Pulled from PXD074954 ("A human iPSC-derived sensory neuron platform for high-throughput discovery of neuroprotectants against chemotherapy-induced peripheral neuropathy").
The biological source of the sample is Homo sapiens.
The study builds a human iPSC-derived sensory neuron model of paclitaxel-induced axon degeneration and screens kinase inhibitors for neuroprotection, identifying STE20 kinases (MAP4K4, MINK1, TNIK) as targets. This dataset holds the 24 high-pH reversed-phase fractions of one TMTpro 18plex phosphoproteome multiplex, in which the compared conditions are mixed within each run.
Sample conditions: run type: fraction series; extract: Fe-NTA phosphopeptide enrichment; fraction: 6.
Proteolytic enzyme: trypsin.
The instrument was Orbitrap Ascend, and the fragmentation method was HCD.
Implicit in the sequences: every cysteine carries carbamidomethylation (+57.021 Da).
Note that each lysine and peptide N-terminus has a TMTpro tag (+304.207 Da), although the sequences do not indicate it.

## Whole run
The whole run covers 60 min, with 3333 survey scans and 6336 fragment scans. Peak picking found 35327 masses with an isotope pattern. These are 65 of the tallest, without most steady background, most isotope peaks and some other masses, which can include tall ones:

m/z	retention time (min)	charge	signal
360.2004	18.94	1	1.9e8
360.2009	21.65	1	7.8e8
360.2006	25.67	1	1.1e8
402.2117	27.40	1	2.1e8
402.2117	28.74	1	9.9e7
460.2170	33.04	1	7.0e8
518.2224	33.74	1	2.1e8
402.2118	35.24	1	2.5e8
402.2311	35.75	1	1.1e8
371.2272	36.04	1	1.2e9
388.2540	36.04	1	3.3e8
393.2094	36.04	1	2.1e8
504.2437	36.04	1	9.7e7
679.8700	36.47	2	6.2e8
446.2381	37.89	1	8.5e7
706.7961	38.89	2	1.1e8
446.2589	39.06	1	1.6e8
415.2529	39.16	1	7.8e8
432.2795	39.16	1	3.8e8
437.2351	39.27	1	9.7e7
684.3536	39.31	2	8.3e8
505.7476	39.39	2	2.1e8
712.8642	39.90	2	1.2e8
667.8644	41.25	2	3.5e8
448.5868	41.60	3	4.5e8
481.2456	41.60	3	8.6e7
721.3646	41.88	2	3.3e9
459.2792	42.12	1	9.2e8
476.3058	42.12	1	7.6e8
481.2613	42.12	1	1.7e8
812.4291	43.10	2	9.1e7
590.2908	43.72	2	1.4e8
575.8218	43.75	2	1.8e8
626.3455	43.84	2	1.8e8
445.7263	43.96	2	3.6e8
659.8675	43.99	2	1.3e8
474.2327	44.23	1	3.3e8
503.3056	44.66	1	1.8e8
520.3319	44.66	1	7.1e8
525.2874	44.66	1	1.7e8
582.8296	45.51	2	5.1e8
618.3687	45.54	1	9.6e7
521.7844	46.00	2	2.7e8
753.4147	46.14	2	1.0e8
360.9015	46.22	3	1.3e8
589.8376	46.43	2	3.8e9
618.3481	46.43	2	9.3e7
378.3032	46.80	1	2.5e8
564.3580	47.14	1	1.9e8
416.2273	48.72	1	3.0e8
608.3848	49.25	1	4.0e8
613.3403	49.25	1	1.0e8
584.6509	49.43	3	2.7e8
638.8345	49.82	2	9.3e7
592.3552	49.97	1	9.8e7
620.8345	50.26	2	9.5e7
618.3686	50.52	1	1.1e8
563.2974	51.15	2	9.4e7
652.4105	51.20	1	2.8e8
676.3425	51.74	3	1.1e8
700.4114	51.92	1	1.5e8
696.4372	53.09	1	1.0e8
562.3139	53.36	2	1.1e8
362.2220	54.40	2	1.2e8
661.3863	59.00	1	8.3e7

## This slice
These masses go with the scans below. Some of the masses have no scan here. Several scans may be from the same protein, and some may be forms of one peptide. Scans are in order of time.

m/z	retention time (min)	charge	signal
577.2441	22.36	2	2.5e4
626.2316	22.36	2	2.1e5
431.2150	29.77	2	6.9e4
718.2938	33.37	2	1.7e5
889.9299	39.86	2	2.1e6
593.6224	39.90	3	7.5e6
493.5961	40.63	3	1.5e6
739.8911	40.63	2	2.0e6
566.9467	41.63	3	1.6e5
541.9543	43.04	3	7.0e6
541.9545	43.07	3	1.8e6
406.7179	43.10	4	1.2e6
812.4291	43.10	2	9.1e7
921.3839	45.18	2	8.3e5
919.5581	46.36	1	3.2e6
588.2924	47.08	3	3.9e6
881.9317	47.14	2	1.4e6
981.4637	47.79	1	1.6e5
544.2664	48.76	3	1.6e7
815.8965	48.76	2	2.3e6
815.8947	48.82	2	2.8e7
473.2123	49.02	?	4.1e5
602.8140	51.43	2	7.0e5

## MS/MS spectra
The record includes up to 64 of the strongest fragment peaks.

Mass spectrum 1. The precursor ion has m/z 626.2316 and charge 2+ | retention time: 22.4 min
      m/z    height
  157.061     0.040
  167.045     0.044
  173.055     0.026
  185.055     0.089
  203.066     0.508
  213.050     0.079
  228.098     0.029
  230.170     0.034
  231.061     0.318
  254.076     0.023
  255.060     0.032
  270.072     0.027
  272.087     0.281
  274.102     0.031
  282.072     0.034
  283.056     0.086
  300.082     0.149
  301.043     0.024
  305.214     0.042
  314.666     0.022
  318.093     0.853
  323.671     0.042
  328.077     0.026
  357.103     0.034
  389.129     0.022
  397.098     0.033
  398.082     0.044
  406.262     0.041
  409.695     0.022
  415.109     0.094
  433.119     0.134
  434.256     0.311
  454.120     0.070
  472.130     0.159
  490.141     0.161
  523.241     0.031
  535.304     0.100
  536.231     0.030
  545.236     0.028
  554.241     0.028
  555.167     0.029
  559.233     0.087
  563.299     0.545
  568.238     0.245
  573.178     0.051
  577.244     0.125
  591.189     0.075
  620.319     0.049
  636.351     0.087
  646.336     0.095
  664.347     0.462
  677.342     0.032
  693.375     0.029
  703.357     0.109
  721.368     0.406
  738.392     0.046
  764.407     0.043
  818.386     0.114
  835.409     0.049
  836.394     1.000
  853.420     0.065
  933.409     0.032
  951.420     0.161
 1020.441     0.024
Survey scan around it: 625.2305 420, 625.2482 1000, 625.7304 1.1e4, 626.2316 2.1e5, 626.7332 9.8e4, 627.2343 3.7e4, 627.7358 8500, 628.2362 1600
Ion assignments:
  173.055 GD internal
  203.066 y_2-98
  231.061 DD internal
  274.102 TGD internal
  301.043 y_2
  305.214 whole tag
  318.093 y_3-98
  389.129 TGDD internal
  406.262 a_1
  433.119 y_4-98
  434.256 b_1
  490.141 y_5-98
  535.304 a_2
  563.299 b_2
  577.244 precursor-98^2
  591.189 y_6-98
  636.351 a_3
  646.336 b_3-18
  664.347 b_3
  693.375 a_4
  703.357 b_4-18
  721.368 b_4
  818.386 b_5-18
  836.394 b_5
  933.409 b_6-18
  951.420 b_6
  1020.441 b_7-98
Putative IDs:
1. EETGDDS(ph)D (0.99)

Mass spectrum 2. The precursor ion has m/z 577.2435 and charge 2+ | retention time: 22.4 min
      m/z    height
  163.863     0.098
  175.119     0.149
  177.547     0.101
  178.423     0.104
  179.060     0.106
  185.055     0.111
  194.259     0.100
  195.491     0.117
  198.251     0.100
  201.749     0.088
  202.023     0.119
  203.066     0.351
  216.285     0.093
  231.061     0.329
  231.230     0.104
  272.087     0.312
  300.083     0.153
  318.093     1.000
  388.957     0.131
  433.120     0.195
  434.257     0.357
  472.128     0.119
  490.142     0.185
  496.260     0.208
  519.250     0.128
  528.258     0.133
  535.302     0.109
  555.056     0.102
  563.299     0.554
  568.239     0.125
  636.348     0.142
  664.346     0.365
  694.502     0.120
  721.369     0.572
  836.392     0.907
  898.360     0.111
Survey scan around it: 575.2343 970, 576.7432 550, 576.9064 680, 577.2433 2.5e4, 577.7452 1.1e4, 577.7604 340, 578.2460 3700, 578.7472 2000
Relative to scan 1, this peptide measures about 97.98 Da lighter. Shared peaks include that scan's b_1, b_2, b_3, b_4 and b_5. Moved by the same mass: that scan's y_2 to 203.066.
Ion assignments:
  185.055 y_2-18
  203.066 y_2
  231.061 DD internal
  300.083 y_3-18
  318.093 y_3
  433.120 y_4
  434.257 b_1
  472.128 y_5-18
  490.142 y_5
  535.302 a_2
  563.299 b_2
  568.239 precursor-18^2
  636.348 a_3
  664.346 b_3
  721.369 b_4
  836.392 b_5
Putative IDs:
1. EETGDDS(-h2o)D (0.85)

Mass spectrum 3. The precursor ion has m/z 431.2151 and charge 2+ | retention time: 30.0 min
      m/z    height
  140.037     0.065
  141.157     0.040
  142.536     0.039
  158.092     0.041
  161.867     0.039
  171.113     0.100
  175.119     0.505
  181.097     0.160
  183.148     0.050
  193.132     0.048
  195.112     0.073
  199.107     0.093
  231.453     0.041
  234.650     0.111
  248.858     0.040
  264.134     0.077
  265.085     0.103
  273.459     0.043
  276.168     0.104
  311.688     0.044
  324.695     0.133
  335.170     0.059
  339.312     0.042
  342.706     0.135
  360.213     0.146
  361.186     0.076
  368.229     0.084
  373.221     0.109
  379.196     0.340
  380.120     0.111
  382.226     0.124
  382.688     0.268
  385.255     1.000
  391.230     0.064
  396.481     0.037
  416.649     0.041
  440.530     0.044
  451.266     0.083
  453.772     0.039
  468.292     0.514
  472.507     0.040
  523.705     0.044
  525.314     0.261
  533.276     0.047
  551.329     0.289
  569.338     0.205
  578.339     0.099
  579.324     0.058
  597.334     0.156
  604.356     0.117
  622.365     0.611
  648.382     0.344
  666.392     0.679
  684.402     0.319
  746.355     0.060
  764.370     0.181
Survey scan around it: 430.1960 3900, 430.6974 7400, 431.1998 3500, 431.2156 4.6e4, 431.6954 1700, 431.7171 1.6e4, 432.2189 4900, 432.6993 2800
Ion assignments: none made
Putative IDs: not identified

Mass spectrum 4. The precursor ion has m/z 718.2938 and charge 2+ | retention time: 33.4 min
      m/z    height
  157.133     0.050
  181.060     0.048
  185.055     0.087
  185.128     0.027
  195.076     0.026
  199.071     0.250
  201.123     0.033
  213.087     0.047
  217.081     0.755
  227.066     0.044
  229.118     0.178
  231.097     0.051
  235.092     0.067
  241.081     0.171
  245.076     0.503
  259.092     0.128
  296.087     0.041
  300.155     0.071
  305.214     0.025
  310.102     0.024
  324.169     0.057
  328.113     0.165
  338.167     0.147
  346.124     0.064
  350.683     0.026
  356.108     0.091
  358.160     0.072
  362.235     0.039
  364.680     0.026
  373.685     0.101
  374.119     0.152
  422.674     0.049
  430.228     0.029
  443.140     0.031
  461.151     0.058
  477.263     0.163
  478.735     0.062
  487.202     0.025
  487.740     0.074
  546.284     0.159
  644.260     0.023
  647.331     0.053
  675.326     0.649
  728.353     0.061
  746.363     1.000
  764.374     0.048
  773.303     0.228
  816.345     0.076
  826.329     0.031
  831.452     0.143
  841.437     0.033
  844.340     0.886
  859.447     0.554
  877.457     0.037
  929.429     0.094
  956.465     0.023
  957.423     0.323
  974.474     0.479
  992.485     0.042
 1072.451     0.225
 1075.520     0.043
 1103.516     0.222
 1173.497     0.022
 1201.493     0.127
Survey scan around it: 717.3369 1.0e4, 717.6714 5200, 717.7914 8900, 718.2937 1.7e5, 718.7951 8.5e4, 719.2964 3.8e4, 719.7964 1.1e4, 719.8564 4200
Ion assignments:
  157.133 AL-28 internal
  185.128 AL internal
  201.123 LD-28 internal
  217.081 y_2-18
  227.066 DE-18 internal
  229.118 LD internal
  231.097 EE-28 internal
  235.092 y_2
  241.081 EE-18 internal
  245.076 DE internal
  259.092 EE internal
  300.155 ALD internal
  305.214 whole tag
  346.124 y_3-18
  356.108 DEE-18 internal
  358.160 LDE internal
  362.235 b_1
  374.119 DEE internal
  461.151 y_4-18
  477.263 b_2
  487.202 LDEE internal
  546.284 b_3-98
  644.260 b_3
  675.326 b_4-98
  746.363 b_5-98
  773.303 b_4
  816.345 a_5
  826.329 b_5-18
  844.340 b_5
  859.447 b_6-98
  929.429 a_6
  957.423 b_6
  974.474 b_7-98
  1072.451 b_7
  1103.516 b_8-98
  1173.497 a_8
  1201.493 b_8
Putative IDs:
1. GDS(ph)EALDEES (0.99)

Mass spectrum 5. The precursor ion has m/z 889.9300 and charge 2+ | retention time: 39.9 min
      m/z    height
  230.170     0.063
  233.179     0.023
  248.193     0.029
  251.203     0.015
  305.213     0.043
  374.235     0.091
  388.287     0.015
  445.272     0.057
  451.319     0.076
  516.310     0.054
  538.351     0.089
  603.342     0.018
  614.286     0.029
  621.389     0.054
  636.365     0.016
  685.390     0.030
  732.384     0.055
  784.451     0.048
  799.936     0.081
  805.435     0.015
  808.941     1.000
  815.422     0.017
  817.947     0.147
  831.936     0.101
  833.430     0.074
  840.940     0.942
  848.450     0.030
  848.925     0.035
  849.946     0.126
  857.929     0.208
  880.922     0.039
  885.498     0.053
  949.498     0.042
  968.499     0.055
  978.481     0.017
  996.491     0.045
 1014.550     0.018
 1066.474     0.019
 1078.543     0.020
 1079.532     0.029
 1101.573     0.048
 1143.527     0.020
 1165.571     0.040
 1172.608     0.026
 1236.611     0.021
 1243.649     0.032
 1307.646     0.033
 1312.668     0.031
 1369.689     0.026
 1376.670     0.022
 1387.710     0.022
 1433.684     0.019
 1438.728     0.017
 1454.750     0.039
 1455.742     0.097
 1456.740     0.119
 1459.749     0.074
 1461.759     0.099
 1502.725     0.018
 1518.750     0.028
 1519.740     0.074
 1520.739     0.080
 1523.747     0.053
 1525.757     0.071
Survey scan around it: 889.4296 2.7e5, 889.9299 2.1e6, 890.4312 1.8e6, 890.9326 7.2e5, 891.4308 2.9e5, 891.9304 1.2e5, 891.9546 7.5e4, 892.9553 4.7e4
Ion assignments:
  305.213 whole tag
  445.272 b_2-98
  451.319 y_1
  516.310 b_3-98
  538.351 y_2
  603.342 b_4-98
  614.286 b_3
  621.389 y_3-64
  685.390 y_3
  732.384 b_5-98
  784.451 y_4-64
  833.430 b_6-98
  840.940 precursor-98^2
  848.450 y_4
  857.929 precursor-64^2
  880.922 precursor-18^2
  885.498 y_5-64
  949.498 y_5
  996.491 b_7-98
  1078.543 y_6
  1101.573 y_7-64
  1143.527 b_8-98
  1165.571 y_7
  1172.608 y_8-64
  1236.611 y_8
  1243.649 y_9-64
  1307.646 y_9
Putative IDs:
1. S(ph)AASETYM(ox)SK (0.99)

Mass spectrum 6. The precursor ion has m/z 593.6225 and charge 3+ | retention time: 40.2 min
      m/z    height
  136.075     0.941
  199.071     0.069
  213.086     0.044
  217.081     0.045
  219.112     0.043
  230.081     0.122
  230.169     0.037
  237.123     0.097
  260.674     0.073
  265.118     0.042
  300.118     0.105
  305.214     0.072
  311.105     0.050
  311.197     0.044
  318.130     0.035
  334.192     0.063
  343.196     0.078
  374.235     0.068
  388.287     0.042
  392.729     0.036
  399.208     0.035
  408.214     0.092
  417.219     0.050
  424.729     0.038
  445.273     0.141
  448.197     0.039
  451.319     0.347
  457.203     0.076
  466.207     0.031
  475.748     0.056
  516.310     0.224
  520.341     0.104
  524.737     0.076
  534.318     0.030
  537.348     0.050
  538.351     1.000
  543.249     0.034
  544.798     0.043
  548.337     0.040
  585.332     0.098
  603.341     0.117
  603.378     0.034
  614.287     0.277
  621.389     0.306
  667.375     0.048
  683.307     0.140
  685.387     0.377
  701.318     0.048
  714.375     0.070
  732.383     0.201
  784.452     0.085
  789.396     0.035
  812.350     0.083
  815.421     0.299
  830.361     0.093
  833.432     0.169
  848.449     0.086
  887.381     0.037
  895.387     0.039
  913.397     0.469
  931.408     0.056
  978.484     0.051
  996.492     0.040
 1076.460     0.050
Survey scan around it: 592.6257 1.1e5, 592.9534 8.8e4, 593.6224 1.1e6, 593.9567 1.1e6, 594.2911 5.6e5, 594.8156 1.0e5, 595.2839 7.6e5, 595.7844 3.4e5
Same neutral mass as scan 5, in a different charge state and at about the same time. Recurring here: that scan's b_3, y_1, y_2, y_3 and y_4.
Ion assignments:
  136.075 imm. Y
  199.071 SE-18 internal
  217.081 SE internal
  237.123 TY-28 internal
  260.674 y_2-18^2
  265.118 TY internal
  300.118 SET-18 internal
  305.214 whole tag
  311.105 YM(ox) internal
  311.197 y_3-64^2
  318.130 SET internal
  334.192 y_3-18^2
  343.196 y_3^2
  392.729 y_4-64^2
  424.729 y_4^2
  445.273 b_2-98
  451.319 y_1
  516.310 b_3-98
  520.341 y_2-18
  538.351 y_2
  543.249 b_2
  603.341 b_4-98
  614.287 b_3
  621.389 y_3-64
  667.375 y_3-18
  683.307 b_4-18
  685.387 y_3
  701.318 b_4
  732.383 b_5-98
  784.452 y_4-64
  812.350 b_5-18
  830.361 b_5
  833.432 b_6-98
  848.449 y_4
  913.397 b_6-18
  931.408 b_6
  996.492 b_7-98
  1076.460 b_7-18
Putative IDs:
1. S(ph)AASETYM(ox)SK (0.99)

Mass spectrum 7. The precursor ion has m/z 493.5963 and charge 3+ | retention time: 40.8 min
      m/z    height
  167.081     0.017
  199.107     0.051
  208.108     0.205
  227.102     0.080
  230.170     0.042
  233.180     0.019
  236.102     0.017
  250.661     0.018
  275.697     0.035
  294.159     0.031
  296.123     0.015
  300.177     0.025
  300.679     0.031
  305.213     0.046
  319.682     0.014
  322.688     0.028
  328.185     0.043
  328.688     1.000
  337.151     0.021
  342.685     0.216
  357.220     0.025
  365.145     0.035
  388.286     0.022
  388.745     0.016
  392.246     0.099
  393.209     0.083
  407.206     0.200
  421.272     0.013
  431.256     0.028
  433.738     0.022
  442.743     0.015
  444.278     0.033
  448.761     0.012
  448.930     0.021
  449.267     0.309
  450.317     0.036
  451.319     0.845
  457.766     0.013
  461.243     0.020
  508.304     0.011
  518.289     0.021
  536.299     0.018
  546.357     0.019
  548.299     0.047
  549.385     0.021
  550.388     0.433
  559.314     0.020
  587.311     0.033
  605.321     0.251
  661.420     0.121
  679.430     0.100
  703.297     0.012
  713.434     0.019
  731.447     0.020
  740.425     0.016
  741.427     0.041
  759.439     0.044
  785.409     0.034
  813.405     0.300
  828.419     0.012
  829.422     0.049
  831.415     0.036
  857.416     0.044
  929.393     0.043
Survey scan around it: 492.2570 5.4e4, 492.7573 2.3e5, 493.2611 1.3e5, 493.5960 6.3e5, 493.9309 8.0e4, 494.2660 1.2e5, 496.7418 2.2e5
Ion assignments:
  199.107 PE-28 internal
  227.102 PE internal
  275.697 y_2^2
  305.213 whole tag
  388.745 y_4^2
  392.246 b_1
  421.272 a_2
  431.256 b_2-18
  449.267 b_2
  451.319 y_1
  508.304 a_3
  518.289 b_3-18
  536.299 b_3
  550.388 y_2
  605.321 b_4-98
  661.420 y_3-18
  679.430 y_3
  703.297 b_4
  831.415 b_6-98
  929.393 b_6
Putative IDs:
1. SGSS(ph)PEVK (0.98)

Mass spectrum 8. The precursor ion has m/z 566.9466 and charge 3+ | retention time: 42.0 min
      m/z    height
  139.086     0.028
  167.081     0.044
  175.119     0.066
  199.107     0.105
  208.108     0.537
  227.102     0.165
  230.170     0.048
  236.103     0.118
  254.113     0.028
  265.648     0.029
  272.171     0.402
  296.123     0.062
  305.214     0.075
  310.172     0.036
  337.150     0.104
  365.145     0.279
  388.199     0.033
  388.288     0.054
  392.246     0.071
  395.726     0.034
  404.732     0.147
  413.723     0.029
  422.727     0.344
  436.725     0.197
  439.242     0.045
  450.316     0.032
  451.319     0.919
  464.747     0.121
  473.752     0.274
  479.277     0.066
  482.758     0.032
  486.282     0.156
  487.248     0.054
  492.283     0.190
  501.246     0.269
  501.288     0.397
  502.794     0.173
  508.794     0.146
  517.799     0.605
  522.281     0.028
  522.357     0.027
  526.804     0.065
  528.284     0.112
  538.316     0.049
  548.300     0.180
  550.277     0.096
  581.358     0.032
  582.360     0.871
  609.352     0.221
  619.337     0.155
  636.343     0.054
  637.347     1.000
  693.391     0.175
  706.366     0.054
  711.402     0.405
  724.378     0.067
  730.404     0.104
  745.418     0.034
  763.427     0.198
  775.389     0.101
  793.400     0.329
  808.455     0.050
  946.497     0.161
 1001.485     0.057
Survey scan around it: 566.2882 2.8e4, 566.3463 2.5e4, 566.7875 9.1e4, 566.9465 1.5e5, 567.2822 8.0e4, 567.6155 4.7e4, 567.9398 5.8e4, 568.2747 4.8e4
Ion assignments:
  199.107 PE-28 internal
  227.102 PE internal
  305.214 whole tag
  392.246 b_1
  395.726 y_4-18^2
  404.732 y_4^2
  439.242 y_5-98^2
  451.319 y_1
  479.277 b_2
  482.758 y_6-98^2
  538.316 a_3
  548.300 b_3-18
  582.360 y_2
  609.352 a_4
  619.337 b_4-18
  637.347 b_4
  693.391 y_3-18
  706.366 b_5-18
  711.402 y_3
  724.378 b_5
  793.400 b_6-98
  808.455 y_4
Putative IDs:
1. SSSASS(ph)PEMK (0.99)

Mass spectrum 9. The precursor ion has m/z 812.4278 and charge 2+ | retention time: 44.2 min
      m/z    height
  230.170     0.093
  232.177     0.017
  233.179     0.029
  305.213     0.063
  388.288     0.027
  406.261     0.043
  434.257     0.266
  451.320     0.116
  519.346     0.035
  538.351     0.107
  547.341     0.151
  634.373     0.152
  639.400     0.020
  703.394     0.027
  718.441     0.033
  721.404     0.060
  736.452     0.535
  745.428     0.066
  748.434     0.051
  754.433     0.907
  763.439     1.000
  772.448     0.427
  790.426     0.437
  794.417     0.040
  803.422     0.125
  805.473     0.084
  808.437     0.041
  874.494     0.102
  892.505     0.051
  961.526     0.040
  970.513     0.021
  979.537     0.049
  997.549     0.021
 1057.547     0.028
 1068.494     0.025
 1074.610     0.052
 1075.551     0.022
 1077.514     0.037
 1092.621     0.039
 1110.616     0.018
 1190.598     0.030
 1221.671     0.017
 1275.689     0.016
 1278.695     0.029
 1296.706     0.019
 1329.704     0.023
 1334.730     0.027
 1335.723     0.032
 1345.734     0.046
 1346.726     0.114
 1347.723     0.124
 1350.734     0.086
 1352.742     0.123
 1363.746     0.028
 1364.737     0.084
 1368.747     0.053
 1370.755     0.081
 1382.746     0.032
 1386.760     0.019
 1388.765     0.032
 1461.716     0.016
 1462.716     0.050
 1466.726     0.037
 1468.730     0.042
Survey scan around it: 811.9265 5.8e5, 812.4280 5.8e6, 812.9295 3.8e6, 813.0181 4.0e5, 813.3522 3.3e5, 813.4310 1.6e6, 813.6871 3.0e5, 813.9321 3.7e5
Ion assignments:
  305.213 whole tag
  406.261 a_1
  434.257 b_1
  451.320 y_1
  519.346 a_2
  538.351 y_2
  547.341 b_2
  634.373 b_3
  639.400 y_3
  703.394 b_4-18
  718.441 y_4-18
  721.404 b_4
  736.452 y_4
  763.439 precursor-98^2
  790.426 b_5-98
  803.422 precursor-18^2
  805.473 y_5-98
  892.505 y_6-98
  979.537 y_7-98
  1068.494 b_7-18
  1075.551 b_8-98
  1077.514 y_7
  1092.621 y_8-98
  1190.598 y_8
Putative IDs:
1. EISSS(ph)PTSK (0.99)

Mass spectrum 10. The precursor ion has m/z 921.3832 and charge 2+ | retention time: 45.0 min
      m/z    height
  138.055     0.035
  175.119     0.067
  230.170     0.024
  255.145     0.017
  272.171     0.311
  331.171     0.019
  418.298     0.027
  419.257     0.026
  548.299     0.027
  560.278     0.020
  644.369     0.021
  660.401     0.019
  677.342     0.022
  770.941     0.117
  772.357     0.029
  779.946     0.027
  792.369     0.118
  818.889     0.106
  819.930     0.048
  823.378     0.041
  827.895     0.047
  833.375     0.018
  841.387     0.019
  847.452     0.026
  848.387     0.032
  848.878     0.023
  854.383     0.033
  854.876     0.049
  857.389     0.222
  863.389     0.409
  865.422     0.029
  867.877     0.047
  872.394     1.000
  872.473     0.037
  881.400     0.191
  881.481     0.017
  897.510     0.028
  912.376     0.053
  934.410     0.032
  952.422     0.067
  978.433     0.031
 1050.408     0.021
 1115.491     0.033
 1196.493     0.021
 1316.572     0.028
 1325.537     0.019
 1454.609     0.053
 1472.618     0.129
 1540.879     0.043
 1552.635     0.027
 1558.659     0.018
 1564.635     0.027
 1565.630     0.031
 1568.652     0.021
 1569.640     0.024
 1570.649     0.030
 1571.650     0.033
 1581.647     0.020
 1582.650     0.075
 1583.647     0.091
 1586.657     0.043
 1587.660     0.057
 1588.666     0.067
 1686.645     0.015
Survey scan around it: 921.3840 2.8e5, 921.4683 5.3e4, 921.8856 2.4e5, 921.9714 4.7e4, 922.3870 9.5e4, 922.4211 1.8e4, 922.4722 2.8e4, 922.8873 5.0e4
Ion assignments:
  175.119 y_1
  255.145 y_2-17
  272.171 y_2
  419.257 b_1
  548.299 b_2
  677.342 b_3
  792.369 b_4
  823.378 y_8-98
  872.394 precursor-98^2
  912.376 precursor-18^2
  952.422 y_9-98
  978.433 b_6
  1050.408 y_9
  1115.491 b_7
  1196.493 y_11-98
  1316.572 b_9
  1325.537 y_12-98
  1472.618 b_11-98
Putative IDs:
1. NEEDEGHSNSS(ph)PR (0.65)
2. NEEDEGHS(ph)NSSPR (0.25)
3. NEEDEGHSNS(ph)SPR (0.05)
Same sequence; the site is what is uncertain.

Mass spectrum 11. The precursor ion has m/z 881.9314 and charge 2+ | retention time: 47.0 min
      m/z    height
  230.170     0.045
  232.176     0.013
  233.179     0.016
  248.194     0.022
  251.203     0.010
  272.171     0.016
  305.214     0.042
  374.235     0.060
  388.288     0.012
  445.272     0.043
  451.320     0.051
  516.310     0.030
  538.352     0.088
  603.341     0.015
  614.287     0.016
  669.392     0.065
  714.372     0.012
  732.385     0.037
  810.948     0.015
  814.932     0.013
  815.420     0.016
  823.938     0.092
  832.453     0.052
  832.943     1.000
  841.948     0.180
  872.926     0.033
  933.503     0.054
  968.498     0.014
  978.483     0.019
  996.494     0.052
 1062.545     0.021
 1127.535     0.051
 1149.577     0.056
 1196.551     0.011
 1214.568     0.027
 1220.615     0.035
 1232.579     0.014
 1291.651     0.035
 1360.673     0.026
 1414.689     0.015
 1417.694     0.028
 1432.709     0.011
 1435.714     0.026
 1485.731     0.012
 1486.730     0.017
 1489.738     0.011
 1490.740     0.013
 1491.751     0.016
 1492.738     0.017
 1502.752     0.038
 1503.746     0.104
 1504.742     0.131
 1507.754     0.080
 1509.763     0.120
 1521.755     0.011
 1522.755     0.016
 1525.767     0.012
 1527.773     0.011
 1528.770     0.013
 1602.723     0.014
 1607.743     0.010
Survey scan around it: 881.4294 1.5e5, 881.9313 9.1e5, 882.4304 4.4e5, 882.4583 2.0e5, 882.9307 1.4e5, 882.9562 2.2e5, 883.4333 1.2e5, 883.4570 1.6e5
Relative to scan 5, the neutral mass is about 16.00 Da lighter. The peaks in common include scan 5's b_3, y_1 and y_2. Shifted by that mass: scan 5's y_3 to 669.392, y_4 to 832.453, y_5 to 933.503, y_6 to 1062.545, y_7 to 1149.577.
Ion assignments:
  305.214 whole tag
  445.272 b_2-98
  451.320 y_1
  516.310 b_3-98
  538.352 y_2
  603.341 b_4-98
  614.287 b_3
  669.392 y_3
  732.385 b_5-98
  832.453 y_4
  832.943 precursor-98^2
  872.926 precursor-18^2
  933.503 y_5
  996.494 b_7-98
  1062.545 y_6
  1127.535 b_8-98
  1149.577 y_7
  1214.568 b_9-98
  1220.615 y_8
  1291.651 y_9
Putative IDs:
1. S(ph)AASETYMSK (0.99)

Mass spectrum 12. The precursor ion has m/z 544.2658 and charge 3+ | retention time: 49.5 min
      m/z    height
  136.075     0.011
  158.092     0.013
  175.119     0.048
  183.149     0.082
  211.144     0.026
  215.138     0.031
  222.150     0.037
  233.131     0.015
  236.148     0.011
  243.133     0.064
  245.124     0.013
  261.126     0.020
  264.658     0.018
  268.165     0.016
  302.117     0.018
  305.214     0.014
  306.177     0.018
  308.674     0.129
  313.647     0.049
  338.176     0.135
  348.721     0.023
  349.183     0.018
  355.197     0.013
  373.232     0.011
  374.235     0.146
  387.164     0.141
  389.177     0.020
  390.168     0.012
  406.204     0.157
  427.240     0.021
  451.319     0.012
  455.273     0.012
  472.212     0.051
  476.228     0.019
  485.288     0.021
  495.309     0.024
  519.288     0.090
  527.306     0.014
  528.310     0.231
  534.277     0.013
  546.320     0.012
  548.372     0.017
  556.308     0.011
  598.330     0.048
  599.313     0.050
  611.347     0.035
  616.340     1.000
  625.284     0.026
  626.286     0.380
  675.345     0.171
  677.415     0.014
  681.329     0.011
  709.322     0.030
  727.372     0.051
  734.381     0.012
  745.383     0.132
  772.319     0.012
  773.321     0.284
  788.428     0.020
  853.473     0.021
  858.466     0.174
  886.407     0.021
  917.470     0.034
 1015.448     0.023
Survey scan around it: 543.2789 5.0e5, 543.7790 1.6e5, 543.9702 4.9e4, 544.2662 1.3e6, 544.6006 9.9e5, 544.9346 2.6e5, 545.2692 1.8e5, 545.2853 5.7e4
Ion assignments:
  158.092 y_1-17
  175.119 y_1
  183.149 PL-28 internal
  211.144 PL internal
  215.138 LE-28 internal
  233.131 M(ox)L-28 internal
  243.133 LE internal
  245.124 y_2-17
  261.126 M(ox)L internal
  268.165 PLG internal
  302.117 PGM(ox) internal
  305.214 whole tag
  308.674 y_6^2
  349.183 y_3
  355.197 PLGS internal
  389.177 y_4-17
  390.168 M(ox)LE internal
  406.204 y_4
  472.212 b_1
  519.288 y_5
  528.310 b_3-98
  598.330 y_6-18
  599.313 y_6-17
  616.340 y_6
  626.286 b_3
  675.345 b_4-98
  709.322 b_4-64
  727.372 y_7-18
  745.383 y_7
  773.321 b_4
  788.428 b_5-98
  858.466 y_8
  886.407 b_5
  917.470 b_6-98
  1015.448 b_6
Putative IDs:
1. S(ph)PGM(ox)LEPLGSSR (0.99)

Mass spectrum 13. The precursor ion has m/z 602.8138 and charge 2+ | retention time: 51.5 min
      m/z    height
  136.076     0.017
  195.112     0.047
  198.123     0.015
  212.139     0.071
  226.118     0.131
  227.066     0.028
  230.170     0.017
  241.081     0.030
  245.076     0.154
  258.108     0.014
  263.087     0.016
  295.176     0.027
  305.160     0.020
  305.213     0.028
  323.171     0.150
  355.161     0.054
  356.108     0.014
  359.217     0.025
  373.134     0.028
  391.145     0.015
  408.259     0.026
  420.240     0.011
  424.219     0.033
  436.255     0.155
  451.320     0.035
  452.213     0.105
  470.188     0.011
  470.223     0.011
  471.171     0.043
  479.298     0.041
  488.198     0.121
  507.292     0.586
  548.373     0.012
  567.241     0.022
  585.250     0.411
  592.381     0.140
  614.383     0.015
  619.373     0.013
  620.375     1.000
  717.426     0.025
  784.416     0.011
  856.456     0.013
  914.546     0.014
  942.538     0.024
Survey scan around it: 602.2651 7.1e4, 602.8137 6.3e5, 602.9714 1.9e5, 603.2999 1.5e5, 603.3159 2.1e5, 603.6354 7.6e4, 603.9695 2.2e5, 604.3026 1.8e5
Ion assignments:
  195.112 PP internal
  198.123 PQ-28 internal
  226.118 PQ internal
  245.076 y_2-18
  258.108 QE internal
  263.087 y_2
  305.213 whole tag
  323.171 PPQ internal
  355.161 PQE internal
  373.134 y_3-18
  391.145 y_3
  408.259 a_1
  436.255 b_1
  452.213 PPQE internal
  470.188 y_4-18
  471.171 y_4-17
  479.298 a_2
  488.198 y_4
  507.292 b_2
  567.241 y_5-18
  585.250 y_5
  592.381 a_3
  620.375 b_3
  717.426 b_4
  914.546 a_6
  942.538 b_6
Putative IDs:
1. MALPPQED (0.99)

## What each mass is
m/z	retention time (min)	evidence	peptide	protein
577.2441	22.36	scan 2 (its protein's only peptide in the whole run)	EETGDDS(-h2o)D	WDR55 (rests on one peptide)
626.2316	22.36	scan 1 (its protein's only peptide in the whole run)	EETGDDS(ph)D	WDR55 (rests on one peptide)
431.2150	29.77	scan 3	no label	-
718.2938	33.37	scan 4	GDS(ph)EALDEES	HDGFL2
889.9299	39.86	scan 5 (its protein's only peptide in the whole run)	S(ph)AASETYM(ox)SK	SRGAP3 (rests on one peptide)
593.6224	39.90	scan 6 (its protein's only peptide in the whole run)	S(ph)AASETYM(ox)SK	SRGAP3 (rests on one peptide)
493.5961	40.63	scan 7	SGSS(ph)PEVK	SRRM2
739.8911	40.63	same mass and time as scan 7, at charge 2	SGSS(ph)PEVK	SRRM2
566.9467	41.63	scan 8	SSSASS(ph)PEMK	SRRM2
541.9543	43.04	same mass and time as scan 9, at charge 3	EISSS(ph)PTSK	SRRM2
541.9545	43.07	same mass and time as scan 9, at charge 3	EISSS(ph)PTSK	SRRM2
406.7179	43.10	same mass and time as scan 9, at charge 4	EISSS(ph)PTSK	SRRM2
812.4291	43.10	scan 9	EISSS(ph)PTSK	SRRM2
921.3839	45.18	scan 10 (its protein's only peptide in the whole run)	NEEDEGHSNSS(ph)PR (site uncertain)	HNRNPD (rests on one peptide)
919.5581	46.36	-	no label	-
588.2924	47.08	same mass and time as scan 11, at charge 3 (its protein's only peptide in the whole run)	S(ph)AASETYMSK	SRGAP3 (rests on one peptide)
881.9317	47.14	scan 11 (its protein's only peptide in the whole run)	S(ph)AASETYMSK	SRGAP3 (rests on one peptide)
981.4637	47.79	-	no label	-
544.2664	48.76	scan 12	S(ph)PGM(ox)LEPLGSSR	SRRM2
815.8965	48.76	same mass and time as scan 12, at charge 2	S(ph)PGM(ox)LEPLGSSR	SRRM2
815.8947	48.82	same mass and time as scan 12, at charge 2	S(ph)PGM(ox)LEPLGSSR	SRRM2
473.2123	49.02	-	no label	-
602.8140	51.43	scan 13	MALPPQED	SRRM2

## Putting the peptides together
- Scans 7, 8, 9, 12 and 13: 5 peptides of Serine/arginine repetitive matrix protein 2 (SRRM2, Q9UQ35). These scans cover residues 452-460, 1168-1175, 1419-1428, 1598-1605 and 2132-2143 of its 2752 residues.